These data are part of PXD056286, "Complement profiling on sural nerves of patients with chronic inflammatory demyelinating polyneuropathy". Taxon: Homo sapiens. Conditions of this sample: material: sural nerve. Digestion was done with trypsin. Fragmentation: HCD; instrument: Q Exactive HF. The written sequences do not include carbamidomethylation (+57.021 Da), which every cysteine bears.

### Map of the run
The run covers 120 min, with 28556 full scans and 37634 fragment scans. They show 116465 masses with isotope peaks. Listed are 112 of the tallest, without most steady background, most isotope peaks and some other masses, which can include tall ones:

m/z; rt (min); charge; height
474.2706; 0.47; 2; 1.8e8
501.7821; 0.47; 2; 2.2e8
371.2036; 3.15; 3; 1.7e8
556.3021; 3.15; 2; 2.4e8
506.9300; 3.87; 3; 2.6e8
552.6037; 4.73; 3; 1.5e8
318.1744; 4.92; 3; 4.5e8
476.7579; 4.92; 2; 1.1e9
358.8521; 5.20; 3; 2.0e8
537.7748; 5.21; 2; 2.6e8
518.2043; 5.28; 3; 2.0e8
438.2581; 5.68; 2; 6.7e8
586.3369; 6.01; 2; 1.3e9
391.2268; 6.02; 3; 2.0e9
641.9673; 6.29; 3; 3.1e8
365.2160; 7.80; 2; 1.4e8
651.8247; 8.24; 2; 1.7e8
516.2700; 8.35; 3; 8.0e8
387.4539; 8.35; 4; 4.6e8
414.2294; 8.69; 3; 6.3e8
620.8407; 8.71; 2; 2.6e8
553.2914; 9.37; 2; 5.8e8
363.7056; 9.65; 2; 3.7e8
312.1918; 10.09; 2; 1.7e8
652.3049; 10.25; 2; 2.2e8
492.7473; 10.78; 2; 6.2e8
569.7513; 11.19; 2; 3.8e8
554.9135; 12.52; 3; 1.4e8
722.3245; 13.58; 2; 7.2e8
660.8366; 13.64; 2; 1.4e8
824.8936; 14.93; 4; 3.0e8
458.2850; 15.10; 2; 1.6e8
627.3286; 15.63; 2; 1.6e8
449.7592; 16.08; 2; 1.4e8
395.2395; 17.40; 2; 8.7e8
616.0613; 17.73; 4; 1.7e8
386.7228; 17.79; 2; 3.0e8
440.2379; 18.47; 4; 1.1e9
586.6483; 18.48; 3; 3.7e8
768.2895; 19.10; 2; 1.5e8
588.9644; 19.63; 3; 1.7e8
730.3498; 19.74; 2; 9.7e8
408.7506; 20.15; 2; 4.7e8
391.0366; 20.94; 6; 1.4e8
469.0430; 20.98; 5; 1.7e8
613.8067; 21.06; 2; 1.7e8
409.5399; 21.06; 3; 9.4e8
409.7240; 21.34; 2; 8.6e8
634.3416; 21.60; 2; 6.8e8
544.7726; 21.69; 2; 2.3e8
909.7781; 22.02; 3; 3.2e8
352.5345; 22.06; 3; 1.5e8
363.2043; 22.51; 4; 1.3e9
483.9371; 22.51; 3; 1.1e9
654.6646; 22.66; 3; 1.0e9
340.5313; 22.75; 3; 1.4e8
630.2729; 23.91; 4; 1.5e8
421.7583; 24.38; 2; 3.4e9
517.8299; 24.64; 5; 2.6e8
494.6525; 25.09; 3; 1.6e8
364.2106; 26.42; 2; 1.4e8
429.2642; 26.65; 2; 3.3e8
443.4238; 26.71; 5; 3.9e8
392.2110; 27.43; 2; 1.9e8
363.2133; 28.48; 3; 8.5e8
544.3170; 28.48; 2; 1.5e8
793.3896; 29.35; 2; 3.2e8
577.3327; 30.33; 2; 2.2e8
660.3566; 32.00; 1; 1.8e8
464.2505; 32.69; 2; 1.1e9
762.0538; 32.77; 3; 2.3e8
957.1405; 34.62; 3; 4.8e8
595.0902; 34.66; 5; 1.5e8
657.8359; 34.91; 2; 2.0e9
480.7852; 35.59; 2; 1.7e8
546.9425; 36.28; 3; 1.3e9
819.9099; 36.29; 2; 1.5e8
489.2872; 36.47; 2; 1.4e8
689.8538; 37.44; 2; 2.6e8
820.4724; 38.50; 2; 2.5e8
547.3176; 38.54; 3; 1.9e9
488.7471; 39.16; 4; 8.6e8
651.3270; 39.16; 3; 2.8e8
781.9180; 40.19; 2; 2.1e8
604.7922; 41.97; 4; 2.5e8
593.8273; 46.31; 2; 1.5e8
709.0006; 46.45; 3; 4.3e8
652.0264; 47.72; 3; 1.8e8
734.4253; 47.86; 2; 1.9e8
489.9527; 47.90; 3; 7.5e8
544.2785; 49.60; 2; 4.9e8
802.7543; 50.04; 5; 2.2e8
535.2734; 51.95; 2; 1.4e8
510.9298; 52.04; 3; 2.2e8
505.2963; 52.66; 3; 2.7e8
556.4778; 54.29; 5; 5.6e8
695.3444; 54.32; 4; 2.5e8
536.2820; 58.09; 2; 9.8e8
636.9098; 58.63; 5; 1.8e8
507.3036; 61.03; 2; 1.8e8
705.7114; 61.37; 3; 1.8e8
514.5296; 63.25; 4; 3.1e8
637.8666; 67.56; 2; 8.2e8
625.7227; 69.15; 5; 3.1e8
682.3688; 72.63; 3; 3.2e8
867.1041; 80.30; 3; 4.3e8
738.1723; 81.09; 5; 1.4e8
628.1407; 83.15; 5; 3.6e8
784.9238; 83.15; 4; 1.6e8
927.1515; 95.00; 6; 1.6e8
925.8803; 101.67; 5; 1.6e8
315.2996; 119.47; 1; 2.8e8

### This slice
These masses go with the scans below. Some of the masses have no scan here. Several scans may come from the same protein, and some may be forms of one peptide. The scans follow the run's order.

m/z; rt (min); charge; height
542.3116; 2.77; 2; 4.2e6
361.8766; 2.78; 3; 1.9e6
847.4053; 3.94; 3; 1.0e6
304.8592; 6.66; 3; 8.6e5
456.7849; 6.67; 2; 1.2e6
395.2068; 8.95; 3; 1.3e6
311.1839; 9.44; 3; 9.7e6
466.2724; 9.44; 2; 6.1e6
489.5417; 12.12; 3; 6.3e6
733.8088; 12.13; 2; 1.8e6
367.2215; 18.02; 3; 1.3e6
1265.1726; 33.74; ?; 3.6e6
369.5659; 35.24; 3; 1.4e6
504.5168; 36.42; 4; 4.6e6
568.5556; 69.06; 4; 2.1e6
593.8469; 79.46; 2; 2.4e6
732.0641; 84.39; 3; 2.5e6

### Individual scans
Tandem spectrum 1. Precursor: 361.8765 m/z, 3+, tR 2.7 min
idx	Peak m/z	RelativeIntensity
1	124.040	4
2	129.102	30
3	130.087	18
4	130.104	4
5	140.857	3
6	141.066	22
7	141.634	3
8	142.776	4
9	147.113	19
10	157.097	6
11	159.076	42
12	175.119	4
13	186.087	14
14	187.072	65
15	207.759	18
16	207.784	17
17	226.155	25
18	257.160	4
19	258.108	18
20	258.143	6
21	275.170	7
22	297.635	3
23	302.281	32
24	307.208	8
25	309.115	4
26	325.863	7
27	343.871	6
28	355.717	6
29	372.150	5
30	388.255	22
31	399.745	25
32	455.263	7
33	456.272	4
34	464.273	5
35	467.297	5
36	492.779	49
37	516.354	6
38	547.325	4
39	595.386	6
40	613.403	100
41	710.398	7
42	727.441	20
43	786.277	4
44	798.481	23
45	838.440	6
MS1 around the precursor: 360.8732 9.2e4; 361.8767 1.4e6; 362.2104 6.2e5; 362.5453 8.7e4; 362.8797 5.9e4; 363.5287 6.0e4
Matched peaks: 147.113 y1 +K, 275.170 y2 +Q, 388.255 y3 +L, 516.354 y4 +K, 613.403 y5 +P, 307.208 y5++, 727.441 y6 +N, 798.481 y7 +A, 399.745 y7++, 464.273 y8++ +E, 492.779 y9++ +G, 157.097 b2 +VG, 130.087 y1-NH3, 257.160 y2-H2O, 355.717 y6-NH3++, 455.263 y8-H2O++, 129.102 a2, 258.143 a3, 159.076 int(GE-CO), 186.087 int(AN), 187.072 int(GE), 226.155 int(PK), 258.108 int(GEA), 372.150 int(GEAN), 467.297 int(PKLQ), 130.104 a2 M+1
Suggested sequence: VGEANPKLQK
P(correct): 99%

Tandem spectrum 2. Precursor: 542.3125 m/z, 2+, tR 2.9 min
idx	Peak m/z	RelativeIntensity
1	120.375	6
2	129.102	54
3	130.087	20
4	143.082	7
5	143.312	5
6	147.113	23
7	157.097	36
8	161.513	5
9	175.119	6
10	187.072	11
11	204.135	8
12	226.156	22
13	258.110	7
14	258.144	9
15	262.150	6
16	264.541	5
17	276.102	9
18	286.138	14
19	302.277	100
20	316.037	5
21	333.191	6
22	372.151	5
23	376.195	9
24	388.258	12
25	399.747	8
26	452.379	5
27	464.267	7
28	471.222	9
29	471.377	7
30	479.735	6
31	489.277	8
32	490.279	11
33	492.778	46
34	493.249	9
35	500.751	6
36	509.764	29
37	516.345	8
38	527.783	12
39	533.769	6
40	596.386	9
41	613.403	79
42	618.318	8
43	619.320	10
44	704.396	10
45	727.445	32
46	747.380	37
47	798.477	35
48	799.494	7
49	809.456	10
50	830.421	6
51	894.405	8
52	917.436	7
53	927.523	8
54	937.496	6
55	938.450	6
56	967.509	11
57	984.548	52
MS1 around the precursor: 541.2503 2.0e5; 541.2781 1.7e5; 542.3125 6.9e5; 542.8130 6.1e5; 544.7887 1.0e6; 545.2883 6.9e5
Same neutral mass as scan 1, in a different charge state and at about the same time. Recurring here: that scan's y3, y4, y5, y6, y7, y7++, y8++ and y9++.
Matched peaks: 147.113 y1 +K, 388.258 y3 +LQ, 516.345 y4 +K, 613.403 y5 +P, 727.445 y6 +N, 798.477 y7 +A, 399.747 y7++, 927.523 y8 +E, 464.267 y8++, 984.548 y9 +G, 492.778 y9++, 157.097 b2 +VG, 286.138 b3 +E, 471.222 b5 +AN, 809.456 b8 +PKL, 937.496 b9 +Q, 130.087 y1-NH3, 596.386 y5-NH3, 967.509 y9-NH3, 129.102 a2, 258.144 a3, 187.072 int(GE), 226.156 int(PK), 258.110 int(GEA), 372.151 int(GEAN)
Suggested sequence: VGEANPKLQK
P(correct): 99%

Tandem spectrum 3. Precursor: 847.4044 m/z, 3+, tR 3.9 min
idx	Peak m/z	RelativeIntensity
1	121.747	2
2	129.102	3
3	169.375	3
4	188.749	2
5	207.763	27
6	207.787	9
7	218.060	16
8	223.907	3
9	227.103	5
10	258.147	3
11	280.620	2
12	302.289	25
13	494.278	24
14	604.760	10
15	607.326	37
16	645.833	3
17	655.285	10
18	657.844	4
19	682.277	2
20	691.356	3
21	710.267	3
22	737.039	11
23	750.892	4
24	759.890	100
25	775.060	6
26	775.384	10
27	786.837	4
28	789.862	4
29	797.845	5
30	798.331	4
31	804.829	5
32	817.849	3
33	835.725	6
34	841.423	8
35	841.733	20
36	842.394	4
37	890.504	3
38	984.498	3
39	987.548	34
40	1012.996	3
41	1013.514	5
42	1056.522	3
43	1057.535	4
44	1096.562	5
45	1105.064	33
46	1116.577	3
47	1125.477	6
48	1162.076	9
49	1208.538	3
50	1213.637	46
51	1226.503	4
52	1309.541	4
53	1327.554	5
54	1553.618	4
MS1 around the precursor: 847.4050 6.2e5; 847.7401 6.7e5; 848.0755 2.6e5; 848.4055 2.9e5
Matched peaks: 691.356 y6, 890.504 y8 +AK, 987.548 y9 +P, 494.278 y9++, 1116.577 y10 +E, 1213.637 y11 +P, 607.326 y11++, 657.844 y12++ +T, 984.498 y18++, 1012.996 y19++ +G, 1056.522 y20++ +S, 1105.064 y21++ +P, 737.039 y21+++, 1162.076 y22++ +N, 218.060 b2 +GC, 710.267 b7, 1125.477 b11, 1226.503 b12 +T, 1327.554 b13 +T, 129.102 y1-H2O, 258.147 y2-H2O, 1096.562 y21-NH3++, 604.760 b12-H2O++, 1309.541 b13-H2O, 655.285 b13-H2O++, 841.733 precursor-NH3+++, 227.103 int(PE)
Suggested sequence: GCNPSGHTQSVTTPEPAKEGTKEK
P(correct): 99%

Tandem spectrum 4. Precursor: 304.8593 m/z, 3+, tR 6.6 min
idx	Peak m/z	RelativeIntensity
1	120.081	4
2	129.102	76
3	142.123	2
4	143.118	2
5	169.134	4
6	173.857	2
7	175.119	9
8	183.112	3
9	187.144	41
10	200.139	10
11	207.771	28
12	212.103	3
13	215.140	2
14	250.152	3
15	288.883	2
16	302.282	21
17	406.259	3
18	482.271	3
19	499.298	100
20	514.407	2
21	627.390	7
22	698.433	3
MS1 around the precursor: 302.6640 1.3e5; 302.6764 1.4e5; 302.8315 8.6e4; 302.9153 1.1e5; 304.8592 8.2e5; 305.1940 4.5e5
Matched peaks: 175.119 y1 +R, 499.298 y4 +PNI, 250.152 y4++, 627.390 y5 +K, 698.433 y6 +A, 406.259 y7++ +L, 215.140 b2 +TL, 482.271 y4-NH3, 187.144 a2, 200.139 int(AK), 212.103 int(PN)
Suggested sequence: TLAKPNIR
P(correct): 99%

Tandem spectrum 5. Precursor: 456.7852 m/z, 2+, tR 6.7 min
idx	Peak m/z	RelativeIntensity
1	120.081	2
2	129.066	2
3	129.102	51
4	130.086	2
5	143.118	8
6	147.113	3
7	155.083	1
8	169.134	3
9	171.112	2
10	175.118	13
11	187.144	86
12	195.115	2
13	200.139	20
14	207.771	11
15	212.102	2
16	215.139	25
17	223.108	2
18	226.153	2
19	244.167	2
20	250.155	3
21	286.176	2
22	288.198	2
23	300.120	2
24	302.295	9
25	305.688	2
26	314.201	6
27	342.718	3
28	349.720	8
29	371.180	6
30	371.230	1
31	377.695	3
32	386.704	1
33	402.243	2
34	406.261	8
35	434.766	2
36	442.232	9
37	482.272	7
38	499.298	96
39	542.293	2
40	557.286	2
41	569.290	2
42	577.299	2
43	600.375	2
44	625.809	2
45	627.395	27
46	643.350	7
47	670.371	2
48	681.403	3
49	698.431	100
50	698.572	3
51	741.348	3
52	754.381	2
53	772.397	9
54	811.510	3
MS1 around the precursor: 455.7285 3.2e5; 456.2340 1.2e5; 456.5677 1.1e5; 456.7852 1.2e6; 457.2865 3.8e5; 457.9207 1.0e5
Same neutral mass as scan 4, in a different charge state and at about the same time. Recurring here: scan 4's b2, y1, y4, y4++, y5, y6 and y7++.
Matched peaks: 175.118 y1 +R, 288.198 y2 +I, 402.243 y3 +N, 499.298 y4 +P, 250.155 y4++, 627.395 y5 +K, 314.201 y5++, 698.431 y6 +A, 349.720 y6++, 811.510 y7 +L, 406.261 y7++, 215.139 b2 +TL, 286.176 b3 +A, 482.272 y4-NH3, 305.688 y5-NH3++, 681.403 y6-NH3, 187.144 a2, 200.139 int(AK), 212.102 int(PN), 226.153 int(KP)
Suggested sequence: TLAKPNIR
P(correct): 99%

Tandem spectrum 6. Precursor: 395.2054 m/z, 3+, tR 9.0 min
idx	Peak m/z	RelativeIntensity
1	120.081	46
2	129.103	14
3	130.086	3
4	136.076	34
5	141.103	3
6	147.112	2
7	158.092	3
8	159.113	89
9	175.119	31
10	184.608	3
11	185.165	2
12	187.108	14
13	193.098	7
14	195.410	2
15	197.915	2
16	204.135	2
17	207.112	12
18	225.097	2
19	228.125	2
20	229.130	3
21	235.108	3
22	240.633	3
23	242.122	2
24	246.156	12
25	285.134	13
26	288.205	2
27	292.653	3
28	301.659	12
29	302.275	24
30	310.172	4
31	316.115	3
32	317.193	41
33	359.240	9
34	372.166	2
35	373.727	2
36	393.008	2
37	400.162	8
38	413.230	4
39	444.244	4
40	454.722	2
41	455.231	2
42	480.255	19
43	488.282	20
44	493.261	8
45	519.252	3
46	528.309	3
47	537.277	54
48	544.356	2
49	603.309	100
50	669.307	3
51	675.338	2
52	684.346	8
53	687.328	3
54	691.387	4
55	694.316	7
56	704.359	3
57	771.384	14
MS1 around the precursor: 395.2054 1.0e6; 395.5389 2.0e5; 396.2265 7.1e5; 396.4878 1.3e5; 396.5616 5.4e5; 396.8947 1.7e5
Matched peaks: 175.119 y1 +R, 246.156 y2 +A, 317.193 y3 +A, 480.255 y4 +Y, 240.633 y4++, 537.277 y5 +G, 684.346 y6 +F, 771.384 y7 +S, 454.722 y8++ +H, 413.230 b3 +KFH, 704.359 b6 +SFG, 158.092 y1-NH3, 229.130 y2-NH3, 519.252 y9-H2O++, 242.122 b4-NH3++, 687.328 b6-NH3, 207.112 int(SF-CO), 225.097 int(HS), 235.108 int(SF), 285.134 int(FH), 372.166 int(FHS), 120.081 imm(F), 136.076 imm(Y)
Suggested sequence: KFHSFGYAAR
P(correct): 99%

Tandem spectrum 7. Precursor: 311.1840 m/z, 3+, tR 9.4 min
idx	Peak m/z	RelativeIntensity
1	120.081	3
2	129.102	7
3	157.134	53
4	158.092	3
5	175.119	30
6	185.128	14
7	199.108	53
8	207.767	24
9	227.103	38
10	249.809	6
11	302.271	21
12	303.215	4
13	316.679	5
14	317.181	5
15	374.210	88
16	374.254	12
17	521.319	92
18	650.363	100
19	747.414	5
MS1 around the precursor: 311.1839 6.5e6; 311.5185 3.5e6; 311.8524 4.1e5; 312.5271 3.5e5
Matched peaks: 175.119 y1 +R, 303.215 y2 +K, 374.254 y3 +A, 521.319 y4 +F, 650.363 y5 +E, 747.414 y6 +P, 374.210 y6++, 249.809 y6+++, 185.128 b2 +LA, 158.092 y1-NH3, 316.679 y5-H2O++, 157.134 a2, 199.108 int(PE-CO), 227.103 int(PE), 120.081 imm(F)
Suggested sequence: LAPEFAKR
P(correct): 99%

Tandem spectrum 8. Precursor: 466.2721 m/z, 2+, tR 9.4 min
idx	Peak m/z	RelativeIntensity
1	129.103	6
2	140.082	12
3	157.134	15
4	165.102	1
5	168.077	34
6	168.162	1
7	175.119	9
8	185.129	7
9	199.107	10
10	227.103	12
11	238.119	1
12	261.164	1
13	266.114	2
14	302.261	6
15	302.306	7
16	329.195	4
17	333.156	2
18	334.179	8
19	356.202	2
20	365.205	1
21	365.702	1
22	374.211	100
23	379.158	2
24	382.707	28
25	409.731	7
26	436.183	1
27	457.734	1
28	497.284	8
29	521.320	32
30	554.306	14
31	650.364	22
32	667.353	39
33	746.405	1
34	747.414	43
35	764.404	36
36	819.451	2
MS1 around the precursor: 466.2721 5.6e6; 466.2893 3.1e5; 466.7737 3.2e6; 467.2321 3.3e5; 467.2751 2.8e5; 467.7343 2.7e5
The same neutral mass as scan 7, at another charge and at about the same time. Recurring here: that scan's b2, y1, y4, y5, y6 and y6++.
Matched peaks: 175.119 y1 +R, 521.320 y4 +FAK, 261.164 y4++, 650.364 y5 +E, 747.414 y6 +P, 374.211 y6++, 409.731 y7++ +A, 185.129 b2 +LA, 365.205 y6-H2O++, 365.702 y6-NH3++, 157.134 a2, 199.107 int(PE-CO), 227.103 int(PE)
Suggested sequence: LAPEFAKR
P(correct): 98%

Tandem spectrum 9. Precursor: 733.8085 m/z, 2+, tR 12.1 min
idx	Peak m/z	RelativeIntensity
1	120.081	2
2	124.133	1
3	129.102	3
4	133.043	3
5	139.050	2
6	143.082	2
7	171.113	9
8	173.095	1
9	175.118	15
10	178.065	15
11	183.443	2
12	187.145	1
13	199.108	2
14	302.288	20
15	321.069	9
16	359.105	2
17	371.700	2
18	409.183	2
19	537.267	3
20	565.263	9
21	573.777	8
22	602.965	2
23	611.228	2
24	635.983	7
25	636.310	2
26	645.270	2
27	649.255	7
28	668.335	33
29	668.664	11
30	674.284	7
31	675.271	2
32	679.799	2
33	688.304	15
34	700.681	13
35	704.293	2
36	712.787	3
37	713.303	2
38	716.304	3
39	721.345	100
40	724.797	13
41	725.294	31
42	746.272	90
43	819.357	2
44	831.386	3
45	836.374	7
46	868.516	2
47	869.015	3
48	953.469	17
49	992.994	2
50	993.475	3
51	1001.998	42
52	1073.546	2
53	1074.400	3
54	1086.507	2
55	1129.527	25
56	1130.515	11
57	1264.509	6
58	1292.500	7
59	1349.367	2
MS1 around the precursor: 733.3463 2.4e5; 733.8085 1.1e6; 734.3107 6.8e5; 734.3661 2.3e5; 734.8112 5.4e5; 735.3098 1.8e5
Matched peaks: 175.118 y1 +R, 721.345 y6, 836.374 y7 +D, 573.777 y10++ +PGR, 321.069 b2 +CC, 746.272 b6, 1074.400 b9 +PAC, 611.228 b10++ +F, 1292.500 b11 +A, 1129.527 y10-NH3, 565.263 y10-NH3++, 133.043 a1, 1264.509 a11, 724.797 precursor-H2O++, 725.294 precursor-NH3++, 120.081 imm(F)
Suggested sequence: CCPGRDPACFAR
P(correct): 99%

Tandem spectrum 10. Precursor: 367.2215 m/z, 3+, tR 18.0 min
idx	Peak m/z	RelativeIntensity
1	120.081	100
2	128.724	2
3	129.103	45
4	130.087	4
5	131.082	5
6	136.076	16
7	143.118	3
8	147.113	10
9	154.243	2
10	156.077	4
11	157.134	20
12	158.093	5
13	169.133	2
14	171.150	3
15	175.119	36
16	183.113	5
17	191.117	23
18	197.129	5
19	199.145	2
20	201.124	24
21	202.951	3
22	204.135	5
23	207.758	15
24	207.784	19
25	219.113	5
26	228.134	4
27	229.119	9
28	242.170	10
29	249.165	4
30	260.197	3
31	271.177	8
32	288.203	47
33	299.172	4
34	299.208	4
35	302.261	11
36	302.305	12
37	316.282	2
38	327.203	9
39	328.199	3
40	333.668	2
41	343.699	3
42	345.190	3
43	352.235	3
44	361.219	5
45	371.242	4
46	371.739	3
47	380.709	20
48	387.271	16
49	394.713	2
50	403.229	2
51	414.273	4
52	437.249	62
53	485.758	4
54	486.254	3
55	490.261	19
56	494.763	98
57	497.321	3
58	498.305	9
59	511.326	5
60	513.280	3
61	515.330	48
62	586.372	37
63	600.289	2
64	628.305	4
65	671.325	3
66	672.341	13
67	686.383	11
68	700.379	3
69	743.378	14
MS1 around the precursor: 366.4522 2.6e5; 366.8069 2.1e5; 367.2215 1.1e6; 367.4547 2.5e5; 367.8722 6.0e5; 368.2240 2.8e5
Matched peaks: 175.119 y1 +R, 288.203 y2 +L, 403.229 y3 +D, 490.261 y4 +S, 686.383 y6 +PV, 343.699 y6++, 414.273 b4, 511.326 b5 +P, 158.093 y1-NH3, 271.177 y2-NH3, 157.134 a2, 361.219 precursor-H2O+++
Suggested sequence: AIKTPVSDLR
P(correct): 99%

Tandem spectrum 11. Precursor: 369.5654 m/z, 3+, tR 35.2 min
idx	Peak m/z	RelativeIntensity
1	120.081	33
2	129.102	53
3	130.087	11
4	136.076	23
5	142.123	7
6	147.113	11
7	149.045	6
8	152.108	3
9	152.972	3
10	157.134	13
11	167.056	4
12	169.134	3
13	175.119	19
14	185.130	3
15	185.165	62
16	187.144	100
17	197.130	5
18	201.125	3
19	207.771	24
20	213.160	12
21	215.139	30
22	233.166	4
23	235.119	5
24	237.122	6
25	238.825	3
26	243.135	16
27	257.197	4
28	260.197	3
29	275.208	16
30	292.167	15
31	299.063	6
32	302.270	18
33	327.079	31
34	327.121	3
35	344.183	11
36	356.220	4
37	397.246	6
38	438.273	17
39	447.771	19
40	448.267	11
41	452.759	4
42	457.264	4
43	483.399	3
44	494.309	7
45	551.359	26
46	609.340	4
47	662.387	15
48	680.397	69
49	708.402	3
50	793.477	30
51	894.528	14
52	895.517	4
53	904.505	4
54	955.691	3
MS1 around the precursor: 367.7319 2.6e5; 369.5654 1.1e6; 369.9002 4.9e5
Matched peaks: 147.113 y1 +K, 275.208 y2 +K, 438.273 y3 +Y, 551.359 y4 +L, 680.397 y5 +E, 793.477 y6 +L, 397.246 y6++, 894.528 y7 +T, 447.771 y7++, 213.160 b2 +VL, 129.102 y1-H2O, 130.087 y1-NH3, 257.197 y2-H2O, 662.387 y5-H2O, 185.165 a2, 187.144 int(LT-CO), 197.130 int(LT-H2O), 215.139 int(LT), 243.135 int(LE), 292.167 int(YK), 344.183 int(TLE), 356.220 int(LEL), 457.264 int(LTLE), 136.076 imm(Y)
Suggested sequence: VLTLELYKK
P(correct): 99%

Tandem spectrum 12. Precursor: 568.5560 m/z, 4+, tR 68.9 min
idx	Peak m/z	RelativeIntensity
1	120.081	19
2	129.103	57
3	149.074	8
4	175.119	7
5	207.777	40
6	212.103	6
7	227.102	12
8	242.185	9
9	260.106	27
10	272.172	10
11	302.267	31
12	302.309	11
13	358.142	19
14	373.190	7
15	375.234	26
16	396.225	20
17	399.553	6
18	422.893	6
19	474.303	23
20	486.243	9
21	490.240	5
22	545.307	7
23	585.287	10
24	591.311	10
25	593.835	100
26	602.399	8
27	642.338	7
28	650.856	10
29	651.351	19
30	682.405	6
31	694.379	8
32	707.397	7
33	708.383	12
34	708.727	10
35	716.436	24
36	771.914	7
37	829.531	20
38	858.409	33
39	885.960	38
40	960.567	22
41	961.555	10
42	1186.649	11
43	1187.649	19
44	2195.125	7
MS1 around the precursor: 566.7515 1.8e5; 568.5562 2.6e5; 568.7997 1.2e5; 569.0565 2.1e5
Matched peaks: 175.119 y1 +R, 375.234 y3 +LS, 474.303 y4 +V, 602.399 y5 +K, 716.436 y6 +N, 829.531 y7 +L, 960.567 y8 +M, 545.307 y9++ +E, 1186.649 y10 +P, 593.835 y10++, 396.225 y10+++, 650.856 y11++ +N, 707.397 y12++ +I, 771.914 y13++ +E, 885.960 y15++ +PM, 260.106 b2 +MQ, 373.190 b3 +L, 642.338 y11-NH3++, 212.103 int(NP), 227.102 int(PE), 242.185 int(LK), 358.142 int(PME)
Suggested sequence: MQLKPMEINPEMLNKVLSR
P(correct): 99%

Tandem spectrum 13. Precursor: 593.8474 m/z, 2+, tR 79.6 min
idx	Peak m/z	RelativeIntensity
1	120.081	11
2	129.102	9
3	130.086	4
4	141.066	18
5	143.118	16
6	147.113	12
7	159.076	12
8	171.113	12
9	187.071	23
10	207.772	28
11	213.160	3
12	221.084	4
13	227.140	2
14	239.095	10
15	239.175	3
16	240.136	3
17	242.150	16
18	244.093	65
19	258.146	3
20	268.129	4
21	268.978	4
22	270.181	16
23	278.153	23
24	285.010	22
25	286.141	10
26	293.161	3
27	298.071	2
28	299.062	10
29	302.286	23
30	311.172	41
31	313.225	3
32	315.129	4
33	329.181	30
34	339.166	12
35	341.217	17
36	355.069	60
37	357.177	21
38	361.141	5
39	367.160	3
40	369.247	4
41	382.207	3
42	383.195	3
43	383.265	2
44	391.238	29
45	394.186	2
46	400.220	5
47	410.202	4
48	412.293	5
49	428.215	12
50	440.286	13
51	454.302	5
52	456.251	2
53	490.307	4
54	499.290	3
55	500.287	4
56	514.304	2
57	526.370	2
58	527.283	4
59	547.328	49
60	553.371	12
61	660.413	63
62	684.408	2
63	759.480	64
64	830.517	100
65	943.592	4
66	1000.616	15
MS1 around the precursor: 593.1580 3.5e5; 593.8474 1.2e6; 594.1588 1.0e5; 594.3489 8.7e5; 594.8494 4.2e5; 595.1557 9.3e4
Matched peaks: 147.113 y1 +K, 278.153 y2 +M, 391.238 y3 +L, 490.307 y4 +V, 547.328 y5 +G, 660.413 y6 +I, 759.480 y7 +V, 830.517 y8 +A, 943.592 y9 +L, 1000.616 y10 +G, 187.071 b2 +AD, 244.093 b3 +G, 357.177 b4 +L, 428.215 b5 +A, 527.283 b6 +V, 129.102 y1-H2O, 130.086 y1-NH3, 339.166 b4-H2O, 410.202 b5-H2O, 159.076 a2, 329.181 a4, 400.220 a5, 499.290 a6, 143.118 int(GL-CO), 171.113 int(GL), 213.160 int(VI), 242.150 int(GLA), 270.181 int(VIG), 286.141 int(DGL), 341.217 int(GLAV), 369.247 int(VIGV), 383.265 int(IGVL)
Suggested sequence: ADGLAVIGVLMK
P(correct): 99%

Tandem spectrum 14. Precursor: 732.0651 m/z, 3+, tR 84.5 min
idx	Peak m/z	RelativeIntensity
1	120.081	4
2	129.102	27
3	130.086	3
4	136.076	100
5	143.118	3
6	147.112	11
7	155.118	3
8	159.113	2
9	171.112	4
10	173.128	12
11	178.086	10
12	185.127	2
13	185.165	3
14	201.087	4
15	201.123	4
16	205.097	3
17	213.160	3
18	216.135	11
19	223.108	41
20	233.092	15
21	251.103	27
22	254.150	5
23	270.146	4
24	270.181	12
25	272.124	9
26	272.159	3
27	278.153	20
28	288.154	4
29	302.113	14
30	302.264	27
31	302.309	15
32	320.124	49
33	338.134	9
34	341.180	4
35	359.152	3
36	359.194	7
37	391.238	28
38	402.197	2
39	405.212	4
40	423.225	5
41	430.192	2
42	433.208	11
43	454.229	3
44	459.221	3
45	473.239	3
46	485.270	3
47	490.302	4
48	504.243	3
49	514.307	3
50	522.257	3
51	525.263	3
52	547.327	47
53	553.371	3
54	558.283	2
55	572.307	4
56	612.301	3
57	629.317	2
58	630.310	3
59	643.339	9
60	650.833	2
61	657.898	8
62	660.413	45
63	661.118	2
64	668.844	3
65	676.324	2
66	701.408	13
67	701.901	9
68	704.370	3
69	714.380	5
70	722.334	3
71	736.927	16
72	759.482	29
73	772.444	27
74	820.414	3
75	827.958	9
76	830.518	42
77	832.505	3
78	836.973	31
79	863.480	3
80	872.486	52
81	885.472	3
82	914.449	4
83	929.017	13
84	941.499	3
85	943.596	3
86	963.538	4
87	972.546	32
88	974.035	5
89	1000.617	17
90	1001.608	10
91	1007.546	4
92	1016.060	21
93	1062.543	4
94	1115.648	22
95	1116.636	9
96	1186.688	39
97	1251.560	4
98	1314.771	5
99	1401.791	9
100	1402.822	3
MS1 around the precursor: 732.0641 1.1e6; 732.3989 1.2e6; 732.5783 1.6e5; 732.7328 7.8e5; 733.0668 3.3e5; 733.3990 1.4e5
Compared with scan 13, this peptide measures about 1007.49 Da heavier. Shared peaks include scan 13's y3, y4, y5, y6, y7, y8, y9 and y10. Moved by the same mass: that scan's b3 to 1251.560 (b13 here).
Matched peaks: 147.112 y1 +K, 278.153 y2 +M, 391.238 y3 +L, 490.302 y4 +V, 547.327 y5 +G, 660.413 y6 +I, 759.482 y7 +V, 830.518 y8 +A, 943.596 y9 +L, 1000.617 y10 +G, 1115.648 y11 +D, 1186.688 y12 +A, 1314.771 y13 +K, 657.898 y13++, 1401.791 y14 +S, 701.408 y14++, 736.927 y15++ +A, 772.444 y16++ +A, 836.973 y17++ +E, 872.486 y18++ +A, 929.017 y19++ +L, 972.546 y20++ +S, 1016.060 y21++ +S, 251.103 b2 +YS, 338.134 b3 +S, 522.257 b5 +LA, 722.334 b7 +EA, 1251.560 b13, 129.102 y1-H2O, 130.086 y1-NH3, 827.958 y17-H2O++, 863.480 y18-H2O++, 963.538 y20-H2O++, 1007.546 y21-NH3++, 233.092 b2-H2O, 320.124 b3-H2O, 433.208 b4-H2O, 504.243 b5-H2O, 223.108 a2, 143.118 int(GL-CO), 171.112 int(GL), 173.128 int(SL-CO), 185.127 int(LA), 185.165 int(VI-CO), 201.087 int(AE), 201.123 int(SL), 213.160 int(VI), 216.135 int(SK), 254.150 int(SLA-H2O), 270.146 int(SSL-H2O), 270.181 int(VIG), 272.124 int(AEA), 272.159 int(SLA), 288.154 int(SSL), 359.194 int(SSLA), 402.197 int(SKAD), 136.076 imm(Y)
Suggested sequence: YSSLAEAASKADGLAVIGVLMK
P(correct): 99%

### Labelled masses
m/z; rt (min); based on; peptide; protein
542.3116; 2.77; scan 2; VGEANPKLQK; CA1
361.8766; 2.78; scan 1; VGEANPKLQK; CA1
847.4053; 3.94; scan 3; GCNPSGHTQSVTTPEPAKEGTKEK; BCAS1
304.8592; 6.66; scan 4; TLAKPNIR; HADHB
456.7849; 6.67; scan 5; TLAKPNIR; HADHB
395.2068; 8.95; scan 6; KFHSFGYAAR; HSPA12A
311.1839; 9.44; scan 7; LAPEFAKR; PRDX6
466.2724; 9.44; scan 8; LAPEFAKR; PRDX6
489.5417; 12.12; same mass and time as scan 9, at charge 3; CCPGRDPACFAR; SBSPON
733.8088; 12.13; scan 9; CCPGRDPACFAR; SBSPON
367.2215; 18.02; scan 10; AIKTPVSDLR; TTN
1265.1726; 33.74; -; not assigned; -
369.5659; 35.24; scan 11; VLTLELYKK; CKM
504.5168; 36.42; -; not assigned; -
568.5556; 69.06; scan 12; MQLKPMEINPEMLNKVLSR; UCHL1
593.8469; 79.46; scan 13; ADGLAVIGVLMK; CA1
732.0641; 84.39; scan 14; YSSLAEAASKADGLAVIGVLMK; CA1

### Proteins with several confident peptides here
- Scans 1, 2, 13 and 14: 3 peptides of Carbonic anhydrase 1 (CA1, P00915). These scans cover residues 129-160 of its 261 residues.